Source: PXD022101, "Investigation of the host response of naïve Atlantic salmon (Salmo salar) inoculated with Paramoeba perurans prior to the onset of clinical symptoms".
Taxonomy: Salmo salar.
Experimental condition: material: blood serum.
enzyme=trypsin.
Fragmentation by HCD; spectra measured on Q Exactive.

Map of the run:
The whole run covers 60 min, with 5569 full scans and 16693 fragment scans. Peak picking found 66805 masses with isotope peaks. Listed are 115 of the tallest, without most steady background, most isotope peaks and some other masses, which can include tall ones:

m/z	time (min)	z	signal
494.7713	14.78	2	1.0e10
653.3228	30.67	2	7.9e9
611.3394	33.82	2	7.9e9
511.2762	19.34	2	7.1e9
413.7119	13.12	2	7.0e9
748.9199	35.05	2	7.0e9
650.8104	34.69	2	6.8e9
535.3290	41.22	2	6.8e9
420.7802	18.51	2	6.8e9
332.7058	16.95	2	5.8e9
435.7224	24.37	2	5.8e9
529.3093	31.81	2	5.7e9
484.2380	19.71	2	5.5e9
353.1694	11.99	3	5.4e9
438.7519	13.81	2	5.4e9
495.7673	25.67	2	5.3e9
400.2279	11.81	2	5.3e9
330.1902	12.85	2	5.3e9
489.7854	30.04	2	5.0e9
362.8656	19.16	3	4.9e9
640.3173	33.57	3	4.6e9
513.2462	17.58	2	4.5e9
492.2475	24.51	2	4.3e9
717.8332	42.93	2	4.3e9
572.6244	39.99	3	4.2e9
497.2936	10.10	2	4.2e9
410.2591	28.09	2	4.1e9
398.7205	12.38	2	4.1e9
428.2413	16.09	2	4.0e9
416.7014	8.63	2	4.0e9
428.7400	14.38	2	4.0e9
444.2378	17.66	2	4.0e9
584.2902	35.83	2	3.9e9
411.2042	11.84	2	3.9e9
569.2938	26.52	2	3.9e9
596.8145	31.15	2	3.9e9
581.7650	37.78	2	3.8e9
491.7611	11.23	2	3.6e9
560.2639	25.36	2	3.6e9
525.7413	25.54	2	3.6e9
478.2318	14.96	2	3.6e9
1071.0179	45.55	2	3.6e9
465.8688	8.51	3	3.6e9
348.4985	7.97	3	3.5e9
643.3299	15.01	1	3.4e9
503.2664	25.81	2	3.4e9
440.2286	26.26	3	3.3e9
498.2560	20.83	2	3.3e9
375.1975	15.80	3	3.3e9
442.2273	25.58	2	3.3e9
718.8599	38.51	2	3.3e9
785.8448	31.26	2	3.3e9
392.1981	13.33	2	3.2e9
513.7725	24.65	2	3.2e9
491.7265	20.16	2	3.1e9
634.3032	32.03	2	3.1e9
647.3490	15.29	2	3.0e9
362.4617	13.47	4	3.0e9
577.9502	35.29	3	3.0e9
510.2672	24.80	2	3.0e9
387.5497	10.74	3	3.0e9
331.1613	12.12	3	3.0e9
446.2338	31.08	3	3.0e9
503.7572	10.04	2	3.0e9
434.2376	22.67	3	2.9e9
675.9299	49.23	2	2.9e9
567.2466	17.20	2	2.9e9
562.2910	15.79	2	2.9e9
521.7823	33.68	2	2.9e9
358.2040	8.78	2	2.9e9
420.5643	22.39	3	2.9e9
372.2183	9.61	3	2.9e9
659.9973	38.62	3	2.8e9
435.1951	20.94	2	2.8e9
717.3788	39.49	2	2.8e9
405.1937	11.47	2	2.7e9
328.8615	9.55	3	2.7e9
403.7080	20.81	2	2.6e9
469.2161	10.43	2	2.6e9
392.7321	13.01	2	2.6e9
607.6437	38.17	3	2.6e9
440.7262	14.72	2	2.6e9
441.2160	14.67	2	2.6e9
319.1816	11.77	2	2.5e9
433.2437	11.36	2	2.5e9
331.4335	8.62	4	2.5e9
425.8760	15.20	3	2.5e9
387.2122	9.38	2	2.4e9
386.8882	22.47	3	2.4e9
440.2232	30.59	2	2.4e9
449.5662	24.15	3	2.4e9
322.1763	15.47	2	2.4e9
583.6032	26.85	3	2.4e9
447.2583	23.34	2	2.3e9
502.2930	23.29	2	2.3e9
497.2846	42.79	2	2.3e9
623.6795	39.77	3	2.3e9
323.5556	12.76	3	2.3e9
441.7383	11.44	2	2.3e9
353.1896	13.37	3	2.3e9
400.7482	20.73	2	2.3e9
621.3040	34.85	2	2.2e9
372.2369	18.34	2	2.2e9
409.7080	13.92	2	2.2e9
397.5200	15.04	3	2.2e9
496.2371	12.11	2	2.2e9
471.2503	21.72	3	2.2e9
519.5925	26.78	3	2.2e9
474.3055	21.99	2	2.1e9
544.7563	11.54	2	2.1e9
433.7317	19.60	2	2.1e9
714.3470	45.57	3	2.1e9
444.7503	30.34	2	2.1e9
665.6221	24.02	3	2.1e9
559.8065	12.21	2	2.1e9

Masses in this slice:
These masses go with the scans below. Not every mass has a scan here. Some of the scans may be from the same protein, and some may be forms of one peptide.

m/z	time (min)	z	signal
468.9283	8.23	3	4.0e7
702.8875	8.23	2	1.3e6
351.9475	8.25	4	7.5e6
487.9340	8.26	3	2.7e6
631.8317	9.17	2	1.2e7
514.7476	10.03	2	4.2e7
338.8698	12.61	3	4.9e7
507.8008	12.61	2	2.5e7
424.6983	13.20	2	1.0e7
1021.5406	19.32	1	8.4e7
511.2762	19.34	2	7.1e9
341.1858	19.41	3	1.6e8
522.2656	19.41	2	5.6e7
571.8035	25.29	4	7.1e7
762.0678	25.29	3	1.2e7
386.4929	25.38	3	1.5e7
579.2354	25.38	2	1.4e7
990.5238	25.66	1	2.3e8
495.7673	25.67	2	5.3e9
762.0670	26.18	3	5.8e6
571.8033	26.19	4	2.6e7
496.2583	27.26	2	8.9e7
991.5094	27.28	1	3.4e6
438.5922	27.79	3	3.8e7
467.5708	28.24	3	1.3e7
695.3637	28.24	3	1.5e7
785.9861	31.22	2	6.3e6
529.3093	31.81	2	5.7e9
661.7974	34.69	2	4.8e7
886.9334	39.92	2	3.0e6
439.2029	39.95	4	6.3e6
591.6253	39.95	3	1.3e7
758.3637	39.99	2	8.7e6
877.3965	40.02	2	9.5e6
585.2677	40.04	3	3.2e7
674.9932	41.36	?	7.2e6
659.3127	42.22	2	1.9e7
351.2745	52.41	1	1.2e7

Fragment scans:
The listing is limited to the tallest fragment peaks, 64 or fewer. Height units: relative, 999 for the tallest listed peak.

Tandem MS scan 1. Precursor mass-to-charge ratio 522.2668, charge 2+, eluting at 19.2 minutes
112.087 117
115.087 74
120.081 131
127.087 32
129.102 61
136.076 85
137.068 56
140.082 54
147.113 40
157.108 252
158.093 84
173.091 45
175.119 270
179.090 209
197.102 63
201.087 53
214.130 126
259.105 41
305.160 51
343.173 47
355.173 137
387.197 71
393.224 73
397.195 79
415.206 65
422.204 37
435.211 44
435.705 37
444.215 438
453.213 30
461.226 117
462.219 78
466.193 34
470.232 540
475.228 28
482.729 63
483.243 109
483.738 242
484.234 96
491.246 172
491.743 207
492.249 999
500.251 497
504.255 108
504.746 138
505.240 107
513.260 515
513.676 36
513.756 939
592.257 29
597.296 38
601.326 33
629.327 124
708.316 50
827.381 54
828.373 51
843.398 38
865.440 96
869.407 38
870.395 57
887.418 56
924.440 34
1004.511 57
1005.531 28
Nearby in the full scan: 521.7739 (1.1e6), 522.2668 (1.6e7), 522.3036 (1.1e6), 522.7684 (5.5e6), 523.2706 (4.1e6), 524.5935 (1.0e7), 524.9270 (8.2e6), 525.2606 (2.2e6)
Interpreted peaks: {"y1 +R": 175.12, "y3 +AF": 393.22, "y7": 887.42, "y7++": 444.22, "b3 +RTE": 387.20, "b7": 869.41, "b7++": 435.21, "y1-H2O": 157.11, "y1-NH3": 158.09, "y2-NH3": 305.16, "y7-NH3": 870.40, "y7-NH3++": 435.71, "prec-H2O++": 513.26, "prec-NH3++": 513.76, "Imm-R-NH3": 112.09, "Imm-F": 120.08}
Call: RTELEAFR and a sodium ion in place of a proton (+21.982 Da), position not fixed by the fragments
Reliability: 90%
Alternatives: n/a

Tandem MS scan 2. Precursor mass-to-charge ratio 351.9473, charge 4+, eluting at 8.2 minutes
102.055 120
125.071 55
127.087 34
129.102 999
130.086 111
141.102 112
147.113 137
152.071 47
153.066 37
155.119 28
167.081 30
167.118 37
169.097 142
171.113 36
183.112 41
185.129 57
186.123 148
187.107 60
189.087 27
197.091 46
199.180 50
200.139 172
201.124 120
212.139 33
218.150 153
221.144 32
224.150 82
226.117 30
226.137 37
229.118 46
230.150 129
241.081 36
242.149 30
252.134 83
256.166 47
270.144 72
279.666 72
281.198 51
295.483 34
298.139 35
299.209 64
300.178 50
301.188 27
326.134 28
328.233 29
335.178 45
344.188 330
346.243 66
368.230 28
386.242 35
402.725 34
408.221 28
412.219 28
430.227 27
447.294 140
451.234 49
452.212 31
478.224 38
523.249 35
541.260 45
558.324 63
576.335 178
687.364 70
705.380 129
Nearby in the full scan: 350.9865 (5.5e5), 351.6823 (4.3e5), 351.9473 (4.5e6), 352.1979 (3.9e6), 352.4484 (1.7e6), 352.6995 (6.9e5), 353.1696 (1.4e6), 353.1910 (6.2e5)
Interpreted peaks: {"y1 +K": 147.11, "y2 +A": 218.15, "y3 +K": 346.24, "y4 +T": 447.29, "y4++": 224.15, "y5 +E": 576.34, "y6 +E": 705.38, "y7++ +V": 402.73, "b2 +AK": 200.14, "b3 +V": 299.21, "b4 +S": 386.24, "y1-H2O": 129.10, "y1-NH3": 130.09, "y2-NH3": 201.12, "y3-H2O": 328.23, "y5-H2O": 558.32, "y5-H2O++": 279.67, "y6-H2O": 687.36, "y6-H2O++": 344.19, "y8-NH3++": 451.23, "b2-NH3": 183.11, "b3-H2O": 281.20, "b3-H2O++": 141.10, "b4-H2O": 368.23, "internal VS-H2O": 169.10, "internal VS": 187.11, "internal ST": 189.09, "internal TK-H2O": 212.14, "internal VE": 229.12, "internal TK": 230.15, "internal TKA": 301.19, "internal ETKA": 430.23, "Imm-E": 102.06}
Call: AKVSTNVEETKAK
Reliability: 99%
Alternatives: n/a

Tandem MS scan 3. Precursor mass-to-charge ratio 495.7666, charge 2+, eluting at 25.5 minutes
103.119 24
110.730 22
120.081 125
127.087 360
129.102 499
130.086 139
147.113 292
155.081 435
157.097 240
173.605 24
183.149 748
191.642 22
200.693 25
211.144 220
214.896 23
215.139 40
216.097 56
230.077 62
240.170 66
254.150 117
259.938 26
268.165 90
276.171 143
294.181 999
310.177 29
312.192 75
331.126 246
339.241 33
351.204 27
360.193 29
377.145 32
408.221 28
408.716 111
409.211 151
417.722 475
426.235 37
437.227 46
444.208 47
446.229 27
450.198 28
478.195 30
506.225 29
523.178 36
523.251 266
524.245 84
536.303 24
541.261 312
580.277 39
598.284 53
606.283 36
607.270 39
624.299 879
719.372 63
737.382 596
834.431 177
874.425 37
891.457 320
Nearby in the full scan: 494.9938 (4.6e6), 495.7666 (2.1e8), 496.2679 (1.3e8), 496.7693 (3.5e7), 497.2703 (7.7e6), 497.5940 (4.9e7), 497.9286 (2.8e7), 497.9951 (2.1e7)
Interpreted peaks: {"y1 +K": 147.11, "y2 +F": 294.18, "y3 +D": 409.21, "y4 +N": 523.25, "y5 +T": 624.30, "y6 +L": 737.38, "y7 +P": 834.43, "y7++": 417.72, "y8 +G": 891.46, "y8++": 446.23, "b2 +VG": 157.10, "b3 +P": 254.15, "y1-NH3": 130.09, "y2-H2O": 276.17, "y4-NH3": 506.23, "y5-H2O": 606.28, "y5-NH3": 607.27, "y6-H2O": 719.37, "y6-H2O++": 360.19, "y7-H2O++": 408.72, "y8-NH3": 874.43, "y8-H2O++": 437.23, "a2": 129.10, "internal GP-CO": 127.09, "internal GP": 155.08, "internal PL-CO": 183.15, "internal PL": 211.14, "internal LT": 215.14, "internal TN": 216.10, "internal ND": 230.08, "internal GPL": 268.17, "internal PLT": 312.19, "internal TND": 331.13, "internal NDF": 377.15, "internal PLTN": 426.24, "internal LTND": 444.21, "internal TNDF": 478.20, "internal PLTND": 541.26, "Imm-F": 120.08}
Call: VGPLTNDFK
Reliability: 99%
Alternatives: n/a

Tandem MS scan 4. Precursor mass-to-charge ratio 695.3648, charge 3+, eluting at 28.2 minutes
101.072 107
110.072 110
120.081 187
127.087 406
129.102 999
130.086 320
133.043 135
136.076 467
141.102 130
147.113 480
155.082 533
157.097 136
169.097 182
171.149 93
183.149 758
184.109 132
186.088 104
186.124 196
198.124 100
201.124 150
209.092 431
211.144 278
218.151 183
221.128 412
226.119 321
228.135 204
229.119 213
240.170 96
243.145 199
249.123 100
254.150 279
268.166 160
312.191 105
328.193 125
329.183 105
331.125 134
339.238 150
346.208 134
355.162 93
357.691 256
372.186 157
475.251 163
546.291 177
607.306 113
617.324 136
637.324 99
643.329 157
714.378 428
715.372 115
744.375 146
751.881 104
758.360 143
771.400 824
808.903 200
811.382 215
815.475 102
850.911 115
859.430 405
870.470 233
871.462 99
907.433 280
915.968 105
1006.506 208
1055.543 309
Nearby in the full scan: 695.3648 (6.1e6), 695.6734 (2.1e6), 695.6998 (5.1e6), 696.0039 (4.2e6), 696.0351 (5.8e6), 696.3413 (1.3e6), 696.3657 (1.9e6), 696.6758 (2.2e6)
Relative to scan 3, the neutral mass is about 1093.55 Da heavier. Recurring here: scan 3's b2, b3 and y1.
Interpreted peaks: {"y1 +K": 147.11, "y2 +A": 218.15, "y3 +Q": 346.21, "y4 +E": 475.25, "y5 +A": 546.29, "y6 +A": 617.32, "y7 +P": 714.38, "y7++": 357.69, "y8 +G": 771.40, "y9 +V": 870.47, "y11 +GQ": 1055.54, "y14++ +DFK[Carbamidomethyl]": 751.88, "y15++ +N": 808.90, "y16++ +T": 859.43, "y17++ +L": 915.97, "b2 +VG": 157.10, "b3 +P": 254.15, "y1-NH3": 130.09, "y2-NH3": 201.12, "y3-NH3": 329.18, "y16-NH3++": 850.91, "a2": 129.10, "internal GP-CO": 127.09, "internal PA-CO": 141.10, "internal GP": 155.08, "internal PA": 169.10, "internal PL-CO": 183.15, "internal GQ": 186.09, "internal PL": 211.14, "internal GPA": 226.12, "internal QV": 228.14, "internal K[Carbamidomethyl]G": 243.15, "internal GPL": 268.17, "internal PLT": 312.19, "internal TND": 331.13, "Imm-Q": 101.07, "Imm-F": 120.08}
Call: VGPLTNDFK[Carbamidomethyl]GQVGPAAEQAK
Reliability: 70%
Alternatives: n/a

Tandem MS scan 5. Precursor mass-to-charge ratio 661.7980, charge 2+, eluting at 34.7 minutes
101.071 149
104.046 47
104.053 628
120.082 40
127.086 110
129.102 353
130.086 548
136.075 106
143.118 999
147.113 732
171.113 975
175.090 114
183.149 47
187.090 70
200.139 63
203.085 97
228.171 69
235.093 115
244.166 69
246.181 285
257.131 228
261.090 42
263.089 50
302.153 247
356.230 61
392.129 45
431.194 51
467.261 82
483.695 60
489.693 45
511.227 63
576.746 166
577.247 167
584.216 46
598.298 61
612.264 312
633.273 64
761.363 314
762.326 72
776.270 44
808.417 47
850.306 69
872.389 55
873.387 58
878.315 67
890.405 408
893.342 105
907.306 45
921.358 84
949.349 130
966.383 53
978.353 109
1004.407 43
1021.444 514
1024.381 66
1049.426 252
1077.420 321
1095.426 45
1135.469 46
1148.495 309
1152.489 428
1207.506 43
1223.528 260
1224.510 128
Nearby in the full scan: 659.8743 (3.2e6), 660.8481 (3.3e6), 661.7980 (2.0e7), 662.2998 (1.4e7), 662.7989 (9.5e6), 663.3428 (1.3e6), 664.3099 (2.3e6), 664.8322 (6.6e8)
Interpreted peaks: {"y1 +K": 147.11, "y2 +V": 246.18, "y7": 890.41, "y8 +M": 1021.44, "y8++": 511.23, "y9 +M": 1152.49, "y9++": 576.75, "y10 +A": 1223.53, "y10++": 612.26, "b2 +VA": 171.11, "b3 +M": 302.15, "b5 +ME[Cation:Na]": 584.22, "b7 +YM": 878.32, "b8 +A": 949.35, "b9 +Q": 1077.42, "y1-H2O": 129.10, "y1-NH3": 130.09, "y2-H2O": 228.17, "y3-H2O": 356.23, "y7-H2O": 872.39, "y7-NH3": 873.39, "y8-NH3": 1004.41, "y9-NH3": 1135.47, "a2": 143.12, "a8": 921.36, "a9": 1049.43, "internal AM-CO": 175.09, "internal AM": 203.09, "internal MM-CO": 235.09, "internal MM": 263.09, "Imm-Q": 101.07, "Imm-M": 104.05, "Imm-Y": 136.08, "y9++ isotope": 577.25}
Call: VAMMEYMAQVK with a sodium ion in place of a proton (+21.982 Da); the site is not settled
Reliability: 90%
Alternatives: n/a

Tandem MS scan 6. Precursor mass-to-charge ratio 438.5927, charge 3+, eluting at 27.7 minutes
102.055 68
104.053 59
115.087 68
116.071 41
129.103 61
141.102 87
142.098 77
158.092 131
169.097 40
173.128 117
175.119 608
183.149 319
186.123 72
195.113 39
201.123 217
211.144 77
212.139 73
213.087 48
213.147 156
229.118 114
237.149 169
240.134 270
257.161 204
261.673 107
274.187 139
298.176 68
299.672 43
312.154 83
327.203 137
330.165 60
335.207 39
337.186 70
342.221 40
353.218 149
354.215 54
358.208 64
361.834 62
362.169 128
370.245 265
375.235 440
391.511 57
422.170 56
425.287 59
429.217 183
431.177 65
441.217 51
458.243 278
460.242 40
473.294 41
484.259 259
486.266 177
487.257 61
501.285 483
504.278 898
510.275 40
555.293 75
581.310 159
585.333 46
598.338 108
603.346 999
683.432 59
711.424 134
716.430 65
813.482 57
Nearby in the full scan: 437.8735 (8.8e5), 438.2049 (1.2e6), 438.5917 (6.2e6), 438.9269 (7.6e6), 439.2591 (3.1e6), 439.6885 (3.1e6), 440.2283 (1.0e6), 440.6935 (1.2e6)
Interpreted peaks: {"y1 +R": 175.12, "y2 +V": 274.19, "y3 +T": 375.24, "y4 +E": 504.28, "y5 +V": 603.35, "y6 +I": 716.43, "y7 +P": 813.48, "b2 +[Carbamidomethyl]-AK": 257.16, "b3 +L": 370.25, "b4 +M": 501.29, "b5 +P": 598.34, "b5++": 299.67, "b6 +I": 711.42, "y1-NH3": 158.09, "y3-NH3": 358.21, "y4-H2O": 486.27, "y5-H2O": 585.33, "b2-NH3": 240.13, "b3-NH3": 353.22, "b4-NH3": 484.26, "b5-NH3": 581.31, "a4": 473.29, "a6": 683.43, "internal TV-CO": 173.13, "internal PI-CO": 183.15, "internal TV": 201.12, "internal PI": 211.14, "internal VE": 229.12, "internal VET-H2O": 312.15, "internal VET": 330.17, "Imm-E": 102.06, "Imm-M": 104.05}
Call: [Carbamidomethyl]-AKLMPIVETVR
Reliability: 40%
Alternatives: AK[Carbamidomethyl]LMPIVETVR (35%)
The doubt is over which residue is modified.

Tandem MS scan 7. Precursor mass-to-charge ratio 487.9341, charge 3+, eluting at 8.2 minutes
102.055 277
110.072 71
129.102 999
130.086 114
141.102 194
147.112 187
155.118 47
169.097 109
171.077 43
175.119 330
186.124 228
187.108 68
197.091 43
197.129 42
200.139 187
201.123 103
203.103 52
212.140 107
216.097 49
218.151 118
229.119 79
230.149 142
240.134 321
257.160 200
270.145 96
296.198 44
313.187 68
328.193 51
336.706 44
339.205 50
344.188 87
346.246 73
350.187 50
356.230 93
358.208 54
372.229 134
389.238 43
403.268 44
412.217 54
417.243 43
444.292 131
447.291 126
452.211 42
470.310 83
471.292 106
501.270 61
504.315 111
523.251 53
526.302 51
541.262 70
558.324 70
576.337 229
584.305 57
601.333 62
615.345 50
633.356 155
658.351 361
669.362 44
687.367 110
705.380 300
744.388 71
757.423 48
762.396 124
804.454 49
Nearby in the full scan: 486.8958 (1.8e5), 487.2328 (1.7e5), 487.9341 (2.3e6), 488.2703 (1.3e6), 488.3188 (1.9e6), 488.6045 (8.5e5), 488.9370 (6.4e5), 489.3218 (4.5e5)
Interpreted peaks: {"y1 +K": 147.11, "y2 +A": 218.15, "y3 +K": 346.25, "y4 +T": 447.29, "y5 +E": 576.34, "y6 +E": 705.38, "y7 +V": 804.45, "b2 +AK[Carbamidomethyl]": 257.16, "b3 +V": 356.23, "b6 +STN": 658.35, "b7 +V": 757.42, "y1-H2O": 129.10, "y1-NH3": 130.09, "y2-H2O": 200.14, "y2-NH3": 201.12, "y5-H2O": 558.32, "y6-H2O": 687.37, "y6-H2O++": 344.19, "y9-H2O++": 501.27, "b2-NH3": 240.13, "b3-NH3": 339.21, "b5-H2O": 526.30, "Imm-E": 102.06}
Call: AK[Carbamidomethyl]VSTNVEETKAK
Reliability: 45%
Alternatives: [Carbamidomethyl]-AKVSTNVEETKAK (30%)
The doubt is over which residue is modified.

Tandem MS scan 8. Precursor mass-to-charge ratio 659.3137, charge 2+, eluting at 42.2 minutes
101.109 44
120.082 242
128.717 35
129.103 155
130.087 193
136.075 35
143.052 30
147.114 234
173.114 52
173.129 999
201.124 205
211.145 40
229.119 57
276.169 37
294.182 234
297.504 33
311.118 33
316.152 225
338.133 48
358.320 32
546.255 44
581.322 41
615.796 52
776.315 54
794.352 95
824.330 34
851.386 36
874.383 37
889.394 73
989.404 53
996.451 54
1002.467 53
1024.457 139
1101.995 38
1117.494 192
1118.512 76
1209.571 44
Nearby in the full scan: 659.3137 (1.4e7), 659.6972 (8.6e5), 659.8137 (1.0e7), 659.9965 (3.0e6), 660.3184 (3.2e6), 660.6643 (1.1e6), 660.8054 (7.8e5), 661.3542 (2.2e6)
Interpreted peaks: {"y1 +K": 147.11, "y2 +F": 294.18, "y4 +TE[Cation:Na]": 546.26, "y6 +DD": 776.32, "y7 +L": 889.39, "y8 +L": 1002.47, "y9 +D": 1117.49, "y10++ +I": 615.80, "b2 +SI": 201.12, "b3 +D": 316.15, "b9": 1024.46, "y1-H2O": 129.10, "y1-NH3": 130.09, "y2-H2O": 276.17, "a2": 173.13, "a9": 996.45, "internal ID": 229.12, "Imm-K": 101.11, "Imm-F": 120.08}
Call: SIDLLDDTEFK with a sodium ion in place of a proton (+21.982 Da); the site is not settled
Reliability: 90%
Alternatives: n/a

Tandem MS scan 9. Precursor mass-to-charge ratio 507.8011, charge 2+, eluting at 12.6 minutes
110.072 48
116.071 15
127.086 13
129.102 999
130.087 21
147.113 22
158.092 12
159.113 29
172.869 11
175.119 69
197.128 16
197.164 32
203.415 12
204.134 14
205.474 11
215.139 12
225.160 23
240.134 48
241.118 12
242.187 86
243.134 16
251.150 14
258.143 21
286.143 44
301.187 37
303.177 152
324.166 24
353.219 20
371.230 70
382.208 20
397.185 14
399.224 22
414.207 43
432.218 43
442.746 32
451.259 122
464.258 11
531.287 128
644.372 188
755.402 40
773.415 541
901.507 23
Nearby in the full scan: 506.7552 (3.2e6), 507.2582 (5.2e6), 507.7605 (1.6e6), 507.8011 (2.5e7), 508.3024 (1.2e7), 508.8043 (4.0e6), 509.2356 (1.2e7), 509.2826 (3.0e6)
Interpreted peaks: {"y1 +R": 175.12, "y2 +Q": 303.18, "y3 +E": 432.22, "y4 +V": 531.29, "y5 +I": 644.37, "y6 +E": 773.42, "y7 +K": 901.51, "y7++": 451.26, "b2 +IK": 242.19, "b3 +E": 371.23, "y1-NH3": 158.09, "y3-H2O": 414.21, "y6-H2O": 755.40, "y7-NH3++": 442.75, "b2-NH3": 225.16, "b3-H2O": 353.22, "internal EI-CO": 215.14, "internal KE-H2O": 240.13, "internal EI": 243.13, "internal KE": 258.14}
Call: IKEIVEQR
Reliability: 99%
Alternatives: n/a

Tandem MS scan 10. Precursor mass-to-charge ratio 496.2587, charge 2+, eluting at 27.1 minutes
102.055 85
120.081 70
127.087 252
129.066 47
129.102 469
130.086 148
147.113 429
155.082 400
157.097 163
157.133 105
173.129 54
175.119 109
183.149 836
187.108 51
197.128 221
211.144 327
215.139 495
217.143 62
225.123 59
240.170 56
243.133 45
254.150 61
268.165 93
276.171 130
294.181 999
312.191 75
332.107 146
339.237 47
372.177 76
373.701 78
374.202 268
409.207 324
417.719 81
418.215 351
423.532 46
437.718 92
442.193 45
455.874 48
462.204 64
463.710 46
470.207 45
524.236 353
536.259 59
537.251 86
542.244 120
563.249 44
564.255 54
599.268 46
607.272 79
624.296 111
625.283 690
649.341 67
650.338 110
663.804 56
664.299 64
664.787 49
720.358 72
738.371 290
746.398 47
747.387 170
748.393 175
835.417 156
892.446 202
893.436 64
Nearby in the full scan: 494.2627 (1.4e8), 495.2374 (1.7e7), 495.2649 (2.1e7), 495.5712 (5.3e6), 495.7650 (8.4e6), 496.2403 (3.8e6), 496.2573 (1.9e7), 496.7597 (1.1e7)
Against scan 3, the neutral mass is about 0.98 Da heavier. Shared peaks include that scan's b2, b3, y1, y2 and y3. Moved by the same mass, divided by the ion's charge: scan 3's y4 to 524.24, y5 to 625.28, y6 to 738.37, y7 to 835.42, y7++ to 418.22.
Interpreted peaks: {"y1 +K": 147.11, "y2 +F": 294.18, "y3 +D": 409.21, "y4 +N[Deamidated]": 524.24, "y5 +T": 625.28, "y6 +L": 738.37, "y7 +P": 835.42, "y7++": 418.22, "y8 +G": 892.45, "b2 +VG": 157.10, "b3 +P": 254.15, "y1-NH3": 130.09, "y2-H2O": 276.17, "y5-H2O": 607.27, "y6-H2O": 720.36, "y8-H2O++": 437.72, "a2": 129.10, "internal GP-CO": 127.09, "internal GP": 155.08, "internal PL-CO": 183.15, "internal LT-H2O": 197.13, "internal PL": 211.14, "internal LT": 215.14, "internal GPL": 268.17, "internal PLT": 312.19, "internal TN[Deamidated]D": 332.11, "internal PLTN[Deamidated]D": 542.24, "Imm-F": 120.08}
Call: VGPLTN[Deamidated]DFK
Reliability: 99%
Alternatives: n/a

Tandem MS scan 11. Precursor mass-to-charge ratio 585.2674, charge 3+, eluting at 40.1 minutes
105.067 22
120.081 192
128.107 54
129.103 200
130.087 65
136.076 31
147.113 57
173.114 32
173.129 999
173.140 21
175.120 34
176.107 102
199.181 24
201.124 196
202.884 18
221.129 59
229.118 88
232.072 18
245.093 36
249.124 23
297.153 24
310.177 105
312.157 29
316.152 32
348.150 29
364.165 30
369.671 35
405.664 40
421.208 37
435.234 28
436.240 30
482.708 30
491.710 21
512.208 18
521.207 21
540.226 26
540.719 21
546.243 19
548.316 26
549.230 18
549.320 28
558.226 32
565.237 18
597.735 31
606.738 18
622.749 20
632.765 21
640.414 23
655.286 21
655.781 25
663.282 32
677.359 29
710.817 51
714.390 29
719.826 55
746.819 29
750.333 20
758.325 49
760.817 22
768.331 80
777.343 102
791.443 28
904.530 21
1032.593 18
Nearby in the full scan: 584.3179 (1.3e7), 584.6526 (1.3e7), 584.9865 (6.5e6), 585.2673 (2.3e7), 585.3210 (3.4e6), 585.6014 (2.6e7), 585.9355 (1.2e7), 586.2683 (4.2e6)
Relative to scan 8, this peptide measures about 436.17 Da heavier. The peaks in common include that scan's b2, b3 and y1.
Interpreted peaks: {"y1 +K": 147.11, "y2 +Y": 310.18, "y5 +FKE": 714.39, "y7++ +TE[Cation:Ca]": 491.71, "y8++ +D": 549.23, "y9++ +D": 606.74, "y10++ +L": 663.28, "y11++ +L": 719.83, "y12++ +D": 777.34, "b2 +SI": 201.12, "b3 +D": 316.15, "y1-H2O": 129.10, "y1-NH3": 130.09, "y3-H2O": 421.21, "y7-H2O++": 482.71, "y8-H2O++": 540.23, "y8-NH3++": 540.72, "y9-H2O++": 597.74, "y11-H2O++": 710.82, "y12-H2O++": 768.33, "a2": 173.13, "internal ID": 229.12, "Imm-F": 120.08, "Imm-Y": 136.08}
Call: SIDLLDDTEFKEYK with a calcium ion in place of two protons (+37.947 Da) (unlocalised)
Reliability: 90%
Alternatives: n/a

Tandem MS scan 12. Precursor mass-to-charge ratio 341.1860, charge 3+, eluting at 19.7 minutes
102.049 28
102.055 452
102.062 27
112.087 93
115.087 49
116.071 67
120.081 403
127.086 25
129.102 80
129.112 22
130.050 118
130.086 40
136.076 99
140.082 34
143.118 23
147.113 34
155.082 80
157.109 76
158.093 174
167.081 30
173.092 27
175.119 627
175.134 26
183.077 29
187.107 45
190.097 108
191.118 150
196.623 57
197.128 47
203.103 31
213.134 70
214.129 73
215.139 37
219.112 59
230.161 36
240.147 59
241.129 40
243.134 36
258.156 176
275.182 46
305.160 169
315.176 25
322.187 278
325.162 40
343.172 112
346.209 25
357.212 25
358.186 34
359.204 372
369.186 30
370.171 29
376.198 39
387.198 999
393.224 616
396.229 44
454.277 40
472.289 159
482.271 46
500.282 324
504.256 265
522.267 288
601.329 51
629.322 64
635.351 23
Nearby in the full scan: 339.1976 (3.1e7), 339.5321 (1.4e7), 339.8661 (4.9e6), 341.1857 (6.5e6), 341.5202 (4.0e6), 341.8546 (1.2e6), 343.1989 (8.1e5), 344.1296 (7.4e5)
Against scan 1, the neutral mass is about 21.98 Da lighter. The peaks in common include that scan's b3, y1 and y3.
Interpreted peaks: {"y1 +R": 175.12, "y2 +F": 322.19, "y3 +A": 393.22, "y4 +E": 522.27, "y5 +L": 635.35, "b2 +RT": 258.16, "b3 +E": 387.20, "b4 +L": 500.28, "b5 +E": 629.32, "y1-H2O": 157.11, "y1-NH3": 158.09, "y2-NH3": 305.16, "y3-NH3": 376.20, "y4-H2O": 504.26, "b2-H2O": 240.15, "b2-NH3": 241.13, "b3-H2O": 369.19, "b3-NH3": 370.17, "b4-H2O": 482.27, "a1": 129.11, "a2": 230.16, "a3": 359.20, "a4": 472.29, "a5": 601.33, "internal AF-CO": 191.12, "internal EL-CO": 215.14, "internal AF": 219.11, "internal EL": 243.13, "Imm-E": 102.06, "Imm-R-NH3": 112.09, "Imm-F": 120.08}
Call: RTELEAFR
Reliability: 99%
Alternatives: n/a

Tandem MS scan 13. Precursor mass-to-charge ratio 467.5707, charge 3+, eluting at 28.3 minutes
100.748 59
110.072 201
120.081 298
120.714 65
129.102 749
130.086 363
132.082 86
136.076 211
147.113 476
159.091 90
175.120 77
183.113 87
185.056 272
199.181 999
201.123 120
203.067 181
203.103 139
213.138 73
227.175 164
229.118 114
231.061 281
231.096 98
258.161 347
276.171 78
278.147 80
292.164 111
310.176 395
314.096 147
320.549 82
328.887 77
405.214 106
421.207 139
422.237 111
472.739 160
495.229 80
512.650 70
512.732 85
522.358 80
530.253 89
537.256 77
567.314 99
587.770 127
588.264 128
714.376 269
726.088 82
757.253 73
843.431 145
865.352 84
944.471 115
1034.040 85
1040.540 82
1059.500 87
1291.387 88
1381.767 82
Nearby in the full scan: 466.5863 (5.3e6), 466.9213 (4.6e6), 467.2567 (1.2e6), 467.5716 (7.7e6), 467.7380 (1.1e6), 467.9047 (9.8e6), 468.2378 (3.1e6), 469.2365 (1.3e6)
Against scan 11, the neutral mass is about 353.09 Da lighter. Recurring here: scan 11's y1, y2 and y5.
Interpreted peaks: {"y1 +K": 147.11, "y2 +Y": 310.18, "y4 +KE": 567.31, "y5 +F": 714.38, "y6 +E": 843.43, "y7 +T": 944.47, "y7++": 472.74, "y8 +D": 1059.50, "y8++": 530.25, "y9++ +D": 587.77, "b2 +LL": 227.18, "y1-H2O": 129.10, "y1-NH3": 130.09, "y2-H2O": 292.16, "y3-H2O": 421.21, "b9-H2O++": 537.26, "a2": 199.18, "internal LD-CO": 201.12, "internal DD-CO": 203.07, "internal TE-CO": 203.10, "internal LD": 229.12, "internal DD": 231.06, "internal TE": 231.10, "internal FK": 276.17, "internal EFK": 405.21, "Imm-F": 120.08, "Imm-Y": 136.08}
Call: LLDDTEFKEYK
Reliability: 99%
Alternatives: n/a

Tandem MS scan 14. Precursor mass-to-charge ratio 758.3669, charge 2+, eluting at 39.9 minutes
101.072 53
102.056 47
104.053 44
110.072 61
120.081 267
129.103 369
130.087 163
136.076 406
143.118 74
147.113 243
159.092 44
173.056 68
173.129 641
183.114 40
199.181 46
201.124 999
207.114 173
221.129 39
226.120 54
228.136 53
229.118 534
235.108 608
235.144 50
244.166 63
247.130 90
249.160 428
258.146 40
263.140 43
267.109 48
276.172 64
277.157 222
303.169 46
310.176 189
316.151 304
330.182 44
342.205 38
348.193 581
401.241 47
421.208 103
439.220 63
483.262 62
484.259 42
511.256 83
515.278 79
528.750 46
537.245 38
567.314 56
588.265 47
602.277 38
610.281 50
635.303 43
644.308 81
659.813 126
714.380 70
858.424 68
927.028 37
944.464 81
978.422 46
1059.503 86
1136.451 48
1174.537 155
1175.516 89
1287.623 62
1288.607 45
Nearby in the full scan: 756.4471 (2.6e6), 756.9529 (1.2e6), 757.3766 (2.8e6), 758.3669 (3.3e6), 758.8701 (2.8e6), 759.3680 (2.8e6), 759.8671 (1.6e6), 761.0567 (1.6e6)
Against scan 13, this peptide measures about 115.03 Da heavier. Shared peaks include scan 13's y1, y2, y4, y5, y7 and y8. Shifted by that mass: that scan's b2 to 342.21 (b3 here).
Interpreted peaks: {"y1 +K": 147.11, "y2 +Y": 310.18, "y3 +E": 439.22, "y4 +K": 567.31, "y5 +F": 714.38, "y7 +TE": 944.46, "y8 +D": 1059.50, "y9 +D": 1174.54, "y10 +L": 1287.62, "y10++": 644.31, "b2 +DL": 229.12, "b3 +L": 342.21, "y1-H2O": 129.10, "y1-NH3": 130.09, "y3-H2O": 421.21, "y10-H2O++": 635.30, "a2": 201.12, "internal KE": 258.15, "internal FK": 276.17, "Imm-E": 102.06, "Imm-F": 120.08, "Imm-Y": 136.08}
Call: DLLDDTEFKEYK
Reliability: 99%
Alternatives: n/a

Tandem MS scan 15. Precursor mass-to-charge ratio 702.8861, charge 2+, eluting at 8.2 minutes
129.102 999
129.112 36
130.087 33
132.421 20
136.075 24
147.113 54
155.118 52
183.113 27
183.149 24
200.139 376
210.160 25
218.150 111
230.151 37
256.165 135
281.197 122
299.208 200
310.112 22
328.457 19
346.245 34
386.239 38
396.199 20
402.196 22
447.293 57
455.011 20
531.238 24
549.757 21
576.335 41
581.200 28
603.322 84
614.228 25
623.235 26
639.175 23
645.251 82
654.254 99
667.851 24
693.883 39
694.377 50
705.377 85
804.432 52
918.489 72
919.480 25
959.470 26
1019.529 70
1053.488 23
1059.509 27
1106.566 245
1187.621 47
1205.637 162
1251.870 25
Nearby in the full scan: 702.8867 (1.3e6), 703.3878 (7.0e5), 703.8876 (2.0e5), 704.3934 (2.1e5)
Same neutral mass as scan 2, in a different charge state and at about the same time. Shared peaks include that scan's b3, b4, y1, y2, y3, y4, y5 and y6.
Interpreted peaks: {"y1 +K": 147.11, "y2 +A": 218.15, "y3 +K": 346.25, "y4 +T": 447.29, "y5 +E": 576.34, "y6 +E": 705.38, "y8 +NV": 918.49, "y9 +T": 1019.53, "y10 +S": 1106.57, "y11 +V": 1205.64, "y11++": 603.32, "b2 +AK": 200.14, "b3 +V": 299.21, "b4 +S": 386.24, "b11": 1187.62, "y1-H2O": 129.10, "y1-NH3": 130.09, "b2-NH3": 183.11, "b3-H2O": 281.20, "prec-H2O++": 693.88, "prec-NH3++": 694.38, "internal TK": 230.15, "internal VSTN": 402.20}
Call: AKVSTNVEETKAK
Reliability: 99%
Alternatives: n/a

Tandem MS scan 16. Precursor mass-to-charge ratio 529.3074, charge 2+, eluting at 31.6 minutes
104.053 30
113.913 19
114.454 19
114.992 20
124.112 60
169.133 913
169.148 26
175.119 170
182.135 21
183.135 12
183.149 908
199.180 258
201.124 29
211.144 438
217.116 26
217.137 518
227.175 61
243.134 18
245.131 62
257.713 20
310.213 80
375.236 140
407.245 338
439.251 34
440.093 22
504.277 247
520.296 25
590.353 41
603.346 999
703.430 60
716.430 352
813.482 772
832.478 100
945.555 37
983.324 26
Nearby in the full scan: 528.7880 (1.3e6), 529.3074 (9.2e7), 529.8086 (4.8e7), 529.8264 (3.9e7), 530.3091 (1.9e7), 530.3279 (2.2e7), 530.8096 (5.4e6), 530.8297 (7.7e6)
Interpreted peaks: {"y1 +R": 175.12, "y3 +TV": 375.24, "y4 +E": 504.28, "y5 +V": 603.35, "y6 +I": 716.43, "y7 +P": 813.48, "y7++": 407.25, "b2 +LM": 245.13, "a2": 217.14, "prec-H2O++": 520.30, "internal PI-CO": 183.15, "internal TV": 201.12, "internal PI": 211.14, "internal PIV": 310.21, "internal PIVE": 439.25, "Imm-M": 104.05}
Call: LMPIVETVR
Reliability: 99%
Alternatives: n/a
Probable second peptide in the scan: IIELTTQLK (2+), giving b2 227.18, y5 590.35, y6 703.43, y7 832.48, y8 945.56

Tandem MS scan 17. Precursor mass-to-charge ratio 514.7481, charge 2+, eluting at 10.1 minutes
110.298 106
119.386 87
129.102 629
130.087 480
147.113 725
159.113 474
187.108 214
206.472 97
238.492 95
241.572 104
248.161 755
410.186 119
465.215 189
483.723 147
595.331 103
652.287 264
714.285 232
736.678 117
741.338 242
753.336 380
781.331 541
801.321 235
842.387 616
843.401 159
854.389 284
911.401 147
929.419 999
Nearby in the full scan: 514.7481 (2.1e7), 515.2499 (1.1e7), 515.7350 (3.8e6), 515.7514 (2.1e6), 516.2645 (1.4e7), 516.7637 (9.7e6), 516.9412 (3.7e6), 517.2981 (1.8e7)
Interpreted peaks: {"y1 +K": 147.11, "y2 +T": 248.16, "y6": 741.34, "y7 +T": 842.39, "y8 +S": 929.42, "y8++": 465.22, "b2 +VS": 187.11, "b6": 652.29, "b7 +E": 781.33, "y1-H2O": 129.10, "y1-NH3": 130.09, "y8-H2O": 911.40, "a2": 159.11, "a7": 753.34}
Call: VSTNVEETK + a sodium ion in place of a proton (+21.982 Da) (site open)
Reliability: 90%
Alternatives: n/a

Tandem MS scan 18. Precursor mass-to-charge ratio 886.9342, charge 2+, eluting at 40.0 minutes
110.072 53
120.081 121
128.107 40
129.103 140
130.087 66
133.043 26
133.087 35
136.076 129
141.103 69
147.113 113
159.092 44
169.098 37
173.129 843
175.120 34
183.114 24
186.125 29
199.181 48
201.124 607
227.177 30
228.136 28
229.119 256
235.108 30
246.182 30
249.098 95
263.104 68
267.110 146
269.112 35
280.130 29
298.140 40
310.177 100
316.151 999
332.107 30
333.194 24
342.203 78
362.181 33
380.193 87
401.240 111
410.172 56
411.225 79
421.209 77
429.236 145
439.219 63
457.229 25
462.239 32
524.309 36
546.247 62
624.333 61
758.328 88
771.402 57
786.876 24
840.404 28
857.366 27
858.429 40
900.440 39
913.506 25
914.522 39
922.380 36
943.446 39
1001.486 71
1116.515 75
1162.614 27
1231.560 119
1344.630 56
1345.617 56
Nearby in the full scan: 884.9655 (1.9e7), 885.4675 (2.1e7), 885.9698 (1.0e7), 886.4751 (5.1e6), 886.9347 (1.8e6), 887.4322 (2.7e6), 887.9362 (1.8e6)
Compared with scan 11, the neutral mass is about 19.07 Da heavier. Shared peaks include that scan's b2, b3, y1 and y2. Moved by the same mass, divided by the ion's charge: scan 11's y12++ to 786.88.
Interpreted peaks: {"y1 +K": 147.11, "y2 +Y": 310.18, "y3 +E": 439.22, "y4 +K[Carbamidomethyl]": 624.33, "y5 +F": 771.40, "y6 +E": 900.44, "y7 +T": 1001.49, "y8 +D": 1116.52, "y9 +D": 1231.56, "y10 +L": 1344.63, "y12++ +DL": 786.88, "b2 +SI": 201.12, "b3 +D": 316.15, "b4 +L": 429.24, "y1-H2O": 129.10, "y1-NH3": 130.09, "y3-H2O": 421.21, "b2-H2O": 183.11, "b3-H2O": 298.14, "b4-H2O": 411.23, "b5-H2O": 524.31, "a2": 173.13, "a4": 401.24, "internal LL-CO": 199.18, "internal LL": 227.18, "internal ID": 229.12, "internal DDT": 332.11, "internal FK[Carbamidomethyl]": 333.19, "internal IDL": 342.20, "internal DLLD": 457.23, "Imm-F": 120.08, "Imm-Y": 136.08}
Call: SIDLLDDTEFK[Carbamidomethyl]EYK
Reliability: 75%
Alternatives: n/a

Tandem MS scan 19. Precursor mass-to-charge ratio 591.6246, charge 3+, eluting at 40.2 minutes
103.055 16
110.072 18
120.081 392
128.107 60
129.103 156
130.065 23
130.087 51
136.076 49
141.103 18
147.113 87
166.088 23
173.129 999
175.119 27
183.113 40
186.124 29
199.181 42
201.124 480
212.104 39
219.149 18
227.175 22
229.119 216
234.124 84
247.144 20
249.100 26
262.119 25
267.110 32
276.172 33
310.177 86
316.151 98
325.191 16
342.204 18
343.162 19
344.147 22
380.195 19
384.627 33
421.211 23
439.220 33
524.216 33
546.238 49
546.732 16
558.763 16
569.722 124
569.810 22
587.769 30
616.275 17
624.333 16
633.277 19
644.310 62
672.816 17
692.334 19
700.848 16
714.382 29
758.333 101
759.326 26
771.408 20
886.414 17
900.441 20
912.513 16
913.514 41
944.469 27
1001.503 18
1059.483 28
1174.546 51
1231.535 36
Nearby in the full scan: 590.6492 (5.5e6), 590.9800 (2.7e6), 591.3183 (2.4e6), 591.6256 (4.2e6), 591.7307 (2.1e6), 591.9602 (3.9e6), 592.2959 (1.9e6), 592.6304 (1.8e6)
Compared with scan 11, this peptide measures about 19.07 Da heavier. The peaks in common include that scan's b2, b3, y1 and y2. Shifted by that mass, divided by the ion's charge: that scan's y8++ to 558.76, y9++ to 616.28, y10++ to 672.82.
Interpreted peaks: {"y1 +K": 147.11, "y2 +Y": 310.18, "y3 +E": 439.22, "y4 +K[Carbamidomethyl]": 624.33, "y5 +F": 771.41, "y6 +E": 900.44, "y7 +T": 1001.50, "y8++ +D": 558.76, "y9 +D": 1231.54, "y9++": 616.28, "y10++ +L": 672.82, "b2 +SI": 201.12, "b3 +D": 316.15, "y1-H2O": 129.10, "y1-NH3": 130.09, "y3-H2O": 421.21, "b2-H2O": 183.11, "a2": 173.13, "internal LL-CO": 199.18, "internal LL": 227.18, "internal ID": 229.12, "internal IDL": 342.20, "internal LDD": 344.15, "Imm-F": 120.08, "Imm-Y": 136.08}
Call: SIDLLDDTEFK[Carbamidomethyl]EYK
Reliability: 70%
Alternatives: n/a

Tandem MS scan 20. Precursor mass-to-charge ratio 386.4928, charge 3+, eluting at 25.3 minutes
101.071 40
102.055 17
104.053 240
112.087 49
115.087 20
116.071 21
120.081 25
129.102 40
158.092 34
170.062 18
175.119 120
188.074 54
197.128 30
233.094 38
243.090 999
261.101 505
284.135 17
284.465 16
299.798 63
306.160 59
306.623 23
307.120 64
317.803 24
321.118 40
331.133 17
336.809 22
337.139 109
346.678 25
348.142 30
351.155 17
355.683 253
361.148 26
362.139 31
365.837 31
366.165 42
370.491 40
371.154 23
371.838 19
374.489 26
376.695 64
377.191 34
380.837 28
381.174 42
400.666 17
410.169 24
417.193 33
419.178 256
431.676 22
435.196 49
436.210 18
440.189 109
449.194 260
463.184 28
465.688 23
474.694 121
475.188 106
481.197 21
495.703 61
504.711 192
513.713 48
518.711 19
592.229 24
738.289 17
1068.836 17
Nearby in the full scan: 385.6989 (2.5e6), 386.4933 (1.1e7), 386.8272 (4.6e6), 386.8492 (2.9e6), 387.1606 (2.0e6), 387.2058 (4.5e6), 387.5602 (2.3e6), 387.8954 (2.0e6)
Interpreted peaks: {"y1 +R": 175.12, "y2 +M": 306.16, "y3 +E": 435.20, "y6++ +VVE[Cation:Ca]": 400.67, "y7++ +P": 449.19, "y7+++": 299.80, "y8++ +E": 513.71, "y1-NH3": 158.09, "y3-H2O": 417.19, "y7-H2O++": 440.19, "y8-H2O++": 504.71, "a2": 233.09, "internal PVVE[Cation:Ca]": 463.18, "internal PVVE[Cation:Ca]E": 592.23, "Imm-E": 102.06, "Imm-M": 104.05, "Imm-R-NH3": 112.09}
Call: MEPVVEEMR plus a calcium ion in place of two protons (+37.947 Da), site not determined
Reliability: 90%
Alternatives: n/a

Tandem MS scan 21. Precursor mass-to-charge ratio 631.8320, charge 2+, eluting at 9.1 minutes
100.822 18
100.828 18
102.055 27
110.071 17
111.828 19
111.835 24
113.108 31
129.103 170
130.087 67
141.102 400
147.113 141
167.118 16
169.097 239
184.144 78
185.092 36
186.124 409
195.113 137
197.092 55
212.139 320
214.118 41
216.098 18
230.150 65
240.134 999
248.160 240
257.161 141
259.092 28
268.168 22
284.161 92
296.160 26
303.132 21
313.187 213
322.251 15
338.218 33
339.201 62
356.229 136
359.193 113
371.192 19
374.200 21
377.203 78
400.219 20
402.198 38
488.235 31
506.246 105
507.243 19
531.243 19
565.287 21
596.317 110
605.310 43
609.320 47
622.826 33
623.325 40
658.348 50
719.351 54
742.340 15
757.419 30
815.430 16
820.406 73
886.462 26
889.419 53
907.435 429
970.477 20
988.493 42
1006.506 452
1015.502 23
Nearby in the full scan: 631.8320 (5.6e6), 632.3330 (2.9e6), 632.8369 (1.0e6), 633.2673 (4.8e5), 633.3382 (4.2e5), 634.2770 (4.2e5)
Relative to scan 17, the neutral mass is about 234.17 Da heavier. The peaks in common include that scan's y1 and y2. Shifted by that mass: that scan's b6 to 886.46 (b8 here), b7 to 1015.50 (b9 here).
Interpreted peaks: {"y1 +K": 147.11, "y2 +T": 248.16, "y3 +E": 377.20, "y4 +E": 506.25, "y5 +V": 605.31, "y6 +N": 719.35, "y7 +T": 820.41, "y8 +S": 907.44, "y9 +V": 1006.51, "y10++ +K[Carbamidomethyl]": 596.32, "b2 +AK[Carbamidomethyl]": 257.16, "b3 +V": 356.23, "b6 +STN": 658.35, "b7 +V": 757.42, "b8 +E": 886.46, "b9 +E": 1015.50, "y1-H2O": 129.10, "y1-NH3": 130.09, "y2-H2O": 230.15, "y3-H2O": 359.19, "y4-H2O": 488.24, "y8-H2O": 889.42, "y9-H2O": 988.49, "b2-NH3": 240.13, "b3-H2O": 338.22, "b3-NH3": 339.20, "prec-H2O++": 622.83, "prec-NH3++": 623.33, "internal NV-CO": 186.12, "internal NV": 214.12, "internal TN": 216.10, "internal EE": 259.09, "internal STN": 303.13, "internal VSTN": 402.20, "Imm-E": 102.06}
Call: AK[Carbamidomethyl]VSTNVEETK
Reliability: 75%
Alternatives: n/a

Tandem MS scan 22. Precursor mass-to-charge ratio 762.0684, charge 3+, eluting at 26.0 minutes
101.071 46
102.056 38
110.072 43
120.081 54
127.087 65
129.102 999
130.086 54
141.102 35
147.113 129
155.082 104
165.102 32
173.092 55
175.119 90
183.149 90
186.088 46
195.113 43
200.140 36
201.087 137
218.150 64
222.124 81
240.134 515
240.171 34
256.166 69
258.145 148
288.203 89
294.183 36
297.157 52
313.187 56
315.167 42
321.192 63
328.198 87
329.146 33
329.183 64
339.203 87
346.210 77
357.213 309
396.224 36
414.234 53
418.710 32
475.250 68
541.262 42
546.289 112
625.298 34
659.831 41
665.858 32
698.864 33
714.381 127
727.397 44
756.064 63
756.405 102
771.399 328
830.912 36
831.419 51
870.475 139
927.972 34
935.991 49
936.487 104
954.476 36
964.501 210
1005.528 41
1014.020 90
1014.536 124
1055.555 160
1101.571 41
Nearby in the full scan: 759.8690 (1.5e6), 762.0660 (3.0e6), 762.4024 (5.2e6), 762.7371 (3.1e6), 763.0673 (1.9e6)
Interpreted peaks: {"y1 +K": 147.11, "y2 +A": 218.15, "y3 +Q": 346.21, "y4 +E": 475.25, "y5 +A": 546.29, "y7 +PA": 714.38, "y8 +G": 771.40, "y9 +V": 870.48, "y11 +GQ": 1055.56, "y13++ +FK": 665.86, "y16++ +TND": 830.91, "y18++ +PL": 935.99, "y19++ +G": 964.50, "y20++ +V": 1014.02, "b2 +EK": 258.15, "b3 +V": 357.21, "b4 +G": 414.23, "b9": 954.48, "b10 +F": 1101.57, "y1-H2O": 129.10, "y1-NH3": 130.09, "y2-H2O": 200.14, "y3-H2O": 328.20, "y3-NH3": 329.18, "y20-NH3++": 1005.53, "b2-H2O": 240.13, "b3-H2O": 339.20, "b4-H2O": 396.22, "b9-H2O": 936.49, "b13-H2O++": 698.86, "a1": 102.06, "prec-H2O+++": 756.06, "prec-NH3+++": 756.41, "internal GP-CO": 127.09, "internal GP": 155.08, "internal AE-CO": 173.09, "internal GQ": 186.09, "internal AE": 201.09, "internal GPAA": 297.16, "internal AEQ": 329.15, "internal PLTND": 541.26, "Imm-Q": 101.07, "Imm-F": 120.08, "y16++ isotope": 831.42}
Call: EKVGPLTNDFKGQVGPAAEQAK
Reliability: 99%
Alternatives: n/a

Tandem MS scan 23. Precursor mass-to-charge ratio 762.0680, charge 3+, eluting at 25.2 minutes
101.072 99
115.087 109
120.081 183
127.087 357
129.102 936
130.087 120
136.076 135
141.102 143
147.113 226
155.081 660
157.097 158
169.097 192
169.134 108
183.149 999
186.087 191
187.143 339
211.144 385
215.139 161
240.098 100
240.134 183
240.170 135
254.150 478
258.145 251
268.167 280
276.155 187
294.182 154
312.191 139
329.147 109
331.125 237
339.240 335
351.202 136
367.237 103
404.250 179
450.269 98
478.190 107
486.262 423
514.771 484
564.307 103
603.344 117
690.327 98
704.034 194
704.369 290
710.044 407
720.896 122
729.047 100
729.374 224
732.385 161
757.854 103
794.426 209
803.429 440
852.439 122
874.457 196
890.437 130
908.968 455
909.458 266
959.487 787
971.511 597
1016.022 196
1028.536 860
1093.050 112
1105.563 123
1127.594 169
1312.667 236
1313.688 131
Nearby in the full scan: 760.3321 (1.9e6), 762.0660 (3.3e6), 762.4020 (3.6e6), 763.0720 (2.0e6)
Against scan 3, the neutral mass is about 1293.66 Da heavier. Recurring here: that scan's b2, b3 and y1. Moved by the same mass, divided by the ion's charge: scan 3's y8++ to 1093.05 (y21++ here).
Interpreted peaks: {"y1 +K": 147.11, "y2 +E": 276.16, "y3 +K": 404.25, "y5 +QA": 603.34, "y6 +E": 732.39, "y7 +A": 803.43, "y8 +A": 874.46, "y9 +P": 971.51, "y9++": 486.26, "y10 +G": 1028.54, "y10++": 514.77, "y11 +V": 1127.59, "y11++": 564.31, "y13 +GQ": 1312.67, "y14++ +K": 720.90, "y15++ +F": 794.43, "y17++ +ND": 908.97, "y18++ +T": 959.49, "y19++ +L": 1016.02, "y21++ +GP": 1093.05, "y21+++": 729.05, "b2 +VG": 157.10, "b3 +P": 254.15, "b4 +L": 367.24, "b13": 1313.69, "y1-NH3": 130.09, "y2-H2O": 258.15, "b5-H2O": 450.27, "a2": 129.10, "a4": 339.24, "internal GP-CO": 127.09, "internal PA-CO": 141.10, "internal GP": 155.08, "internal PA": 169.10, "internal PL-CO": 183.15, "internal GQ": 186.09, "internal LT-CO": 187.14, "internal PL": 211.14, "internal LT": 215.14, "internal PAA": 240.13, "internal GPL": 268.17, "internal PLT-H2O": 294.18, "internal PLT": 312.19, "internal AEQ": 329.15, "internal TND": 331.13, "internal TNDF": 478.19, "Imm-Q": 101.07, "Imm-F": 120.08}
Call: VGPLTNDFKGQVGPAAEQAKEK
Reliability: 99%
Alternatives: n/a

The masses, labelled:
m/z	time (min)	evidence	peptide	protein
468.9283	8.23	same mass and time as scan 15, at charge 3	AKVSTNVEETKAK	APOA1
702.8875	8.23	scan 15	AKVSTNVEETKAK	APOA1
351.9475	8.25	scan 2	AKVSTNVEETKAK	APOA1
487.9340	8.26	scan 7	AK[Carbamidomethyl]VSTNVEETKAK (only a guess)	APOA1, if the peptide is right
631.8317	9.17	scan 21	AK[Carbamidomethyl]VSTNVEETK (uncertain)	APOA1, if the peptide is right
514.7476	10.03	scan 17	VSTNVEETK plus a sodium ion in place of a proton (+21.982 Da), site not determined	APOA1
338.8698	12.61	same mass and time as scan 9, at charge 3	IKEIVEQR	APOA1
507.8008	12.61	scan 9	IKEIVEQR	APOA1
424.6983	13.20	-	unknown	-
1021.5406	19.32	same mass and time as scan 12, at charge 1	RTELEAFR	APOA1
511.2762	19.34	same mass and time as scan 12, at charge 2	RTELEAFR	APOA1
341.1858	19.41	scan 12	RTELEAFR	APOA1
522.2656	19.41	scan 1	RTELEAFR plus a sodium ion in place of a proton (+21.982 Da), site not determined	APOA1
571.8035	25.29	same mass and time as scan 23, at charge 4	VGPLTNDFKGQVGPAAEQAKEK	APOA1
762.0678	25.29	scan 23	VGPLTNDFKGQVGPAAEQAKEK	APOA1
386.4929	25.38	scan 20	MEPVVEEMR + a calcium ion in place of two protons (+37.947 Da) (site open)	APOA1
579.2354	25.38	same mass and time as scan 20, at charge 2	MEPVVEEMR + a calcium ion in place of two protons (+37.947 Da) (site open)	APOA1
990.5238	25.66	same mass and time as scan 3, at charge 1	VGPLTNDFK	APOA1
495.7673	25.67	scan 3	VGPLTNDFK	APOA1
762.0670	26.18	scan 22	EKVGPLTNDFKGQVGPAAEQAK	APOA1
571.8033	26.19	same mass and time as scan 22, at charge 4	EKVGPLTNDFKGQVGPAAEQAK	APOA1
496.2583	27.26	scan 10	VGPLTN[Deamidated]DFK	APOA1
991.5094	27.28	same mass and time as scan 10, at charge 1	VGPLTN[Deamidated]DFK	APOA1
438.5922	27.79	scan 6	[Carbamidomethyl]-AKLMPIVETVR (only a guess)	APOA1, if the peptide is right
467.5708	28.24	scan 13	LLDDTEFKEYK	APOA1
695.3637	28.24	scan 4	VGPLTNDFK[Carbamidomethyl]GQVGPAAEQAK (uncertain)	APOA1, if the peptide is right
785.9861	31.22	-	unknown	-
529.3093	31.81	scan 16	LMPIVETVR	APOA1
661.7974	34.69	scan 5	VAMMEYMAQVK + a sodium ion in place of a proton (+21.982 Da) (site open)	APOA1
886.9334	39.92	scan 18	SIDLLDDTEFK[Carbamidomethyl]EYK (uncertain)	APOA1, if the peptide is right
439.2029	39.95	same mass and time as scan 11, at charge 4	SIDLLDDTEFKEYK and a calcium ion in place of two protons (+37.947 Da), position not fixed by the fragments	APOA1
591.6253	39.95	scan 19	SIDLLDDTEFK[Carbamidomethyl]EYK (uncertain)	APOA1, if the peptide is right
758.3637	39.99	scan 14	DLLDDTEFKEYK	APOA1
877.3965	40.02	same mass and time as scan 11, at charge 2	SIDLLDDTEFKEYK + a calcium ion in place of two protons (+37.947 Da) (site open)	APOA1
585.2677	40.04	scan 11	SIDLLDDTEFKEYK plus a calcium ion in place of two protons (+37.947 Da), site not determined	APOA1
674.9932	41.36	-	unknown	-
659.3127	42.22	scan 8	SIDLLDDTEFK with a sodium ion in place of a proton (+21.982 Da); the site is not settled	APOA1
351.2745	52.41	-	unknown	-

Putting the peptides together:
- Scans 1, 2, 3, 5, 8, 9, 10, 11, 12, 13, 14, 15, 16, 17, 20, 22 and 23: 14 peptides of Apolipoprotein A-I (APOA1, B5XBH3). These scans cover residues 34-44, 50-63, 143-158, 161-191 and 225-248 of its 262 residues. Scans 4, 6, 7, 18, 19 and 21 may belong here too.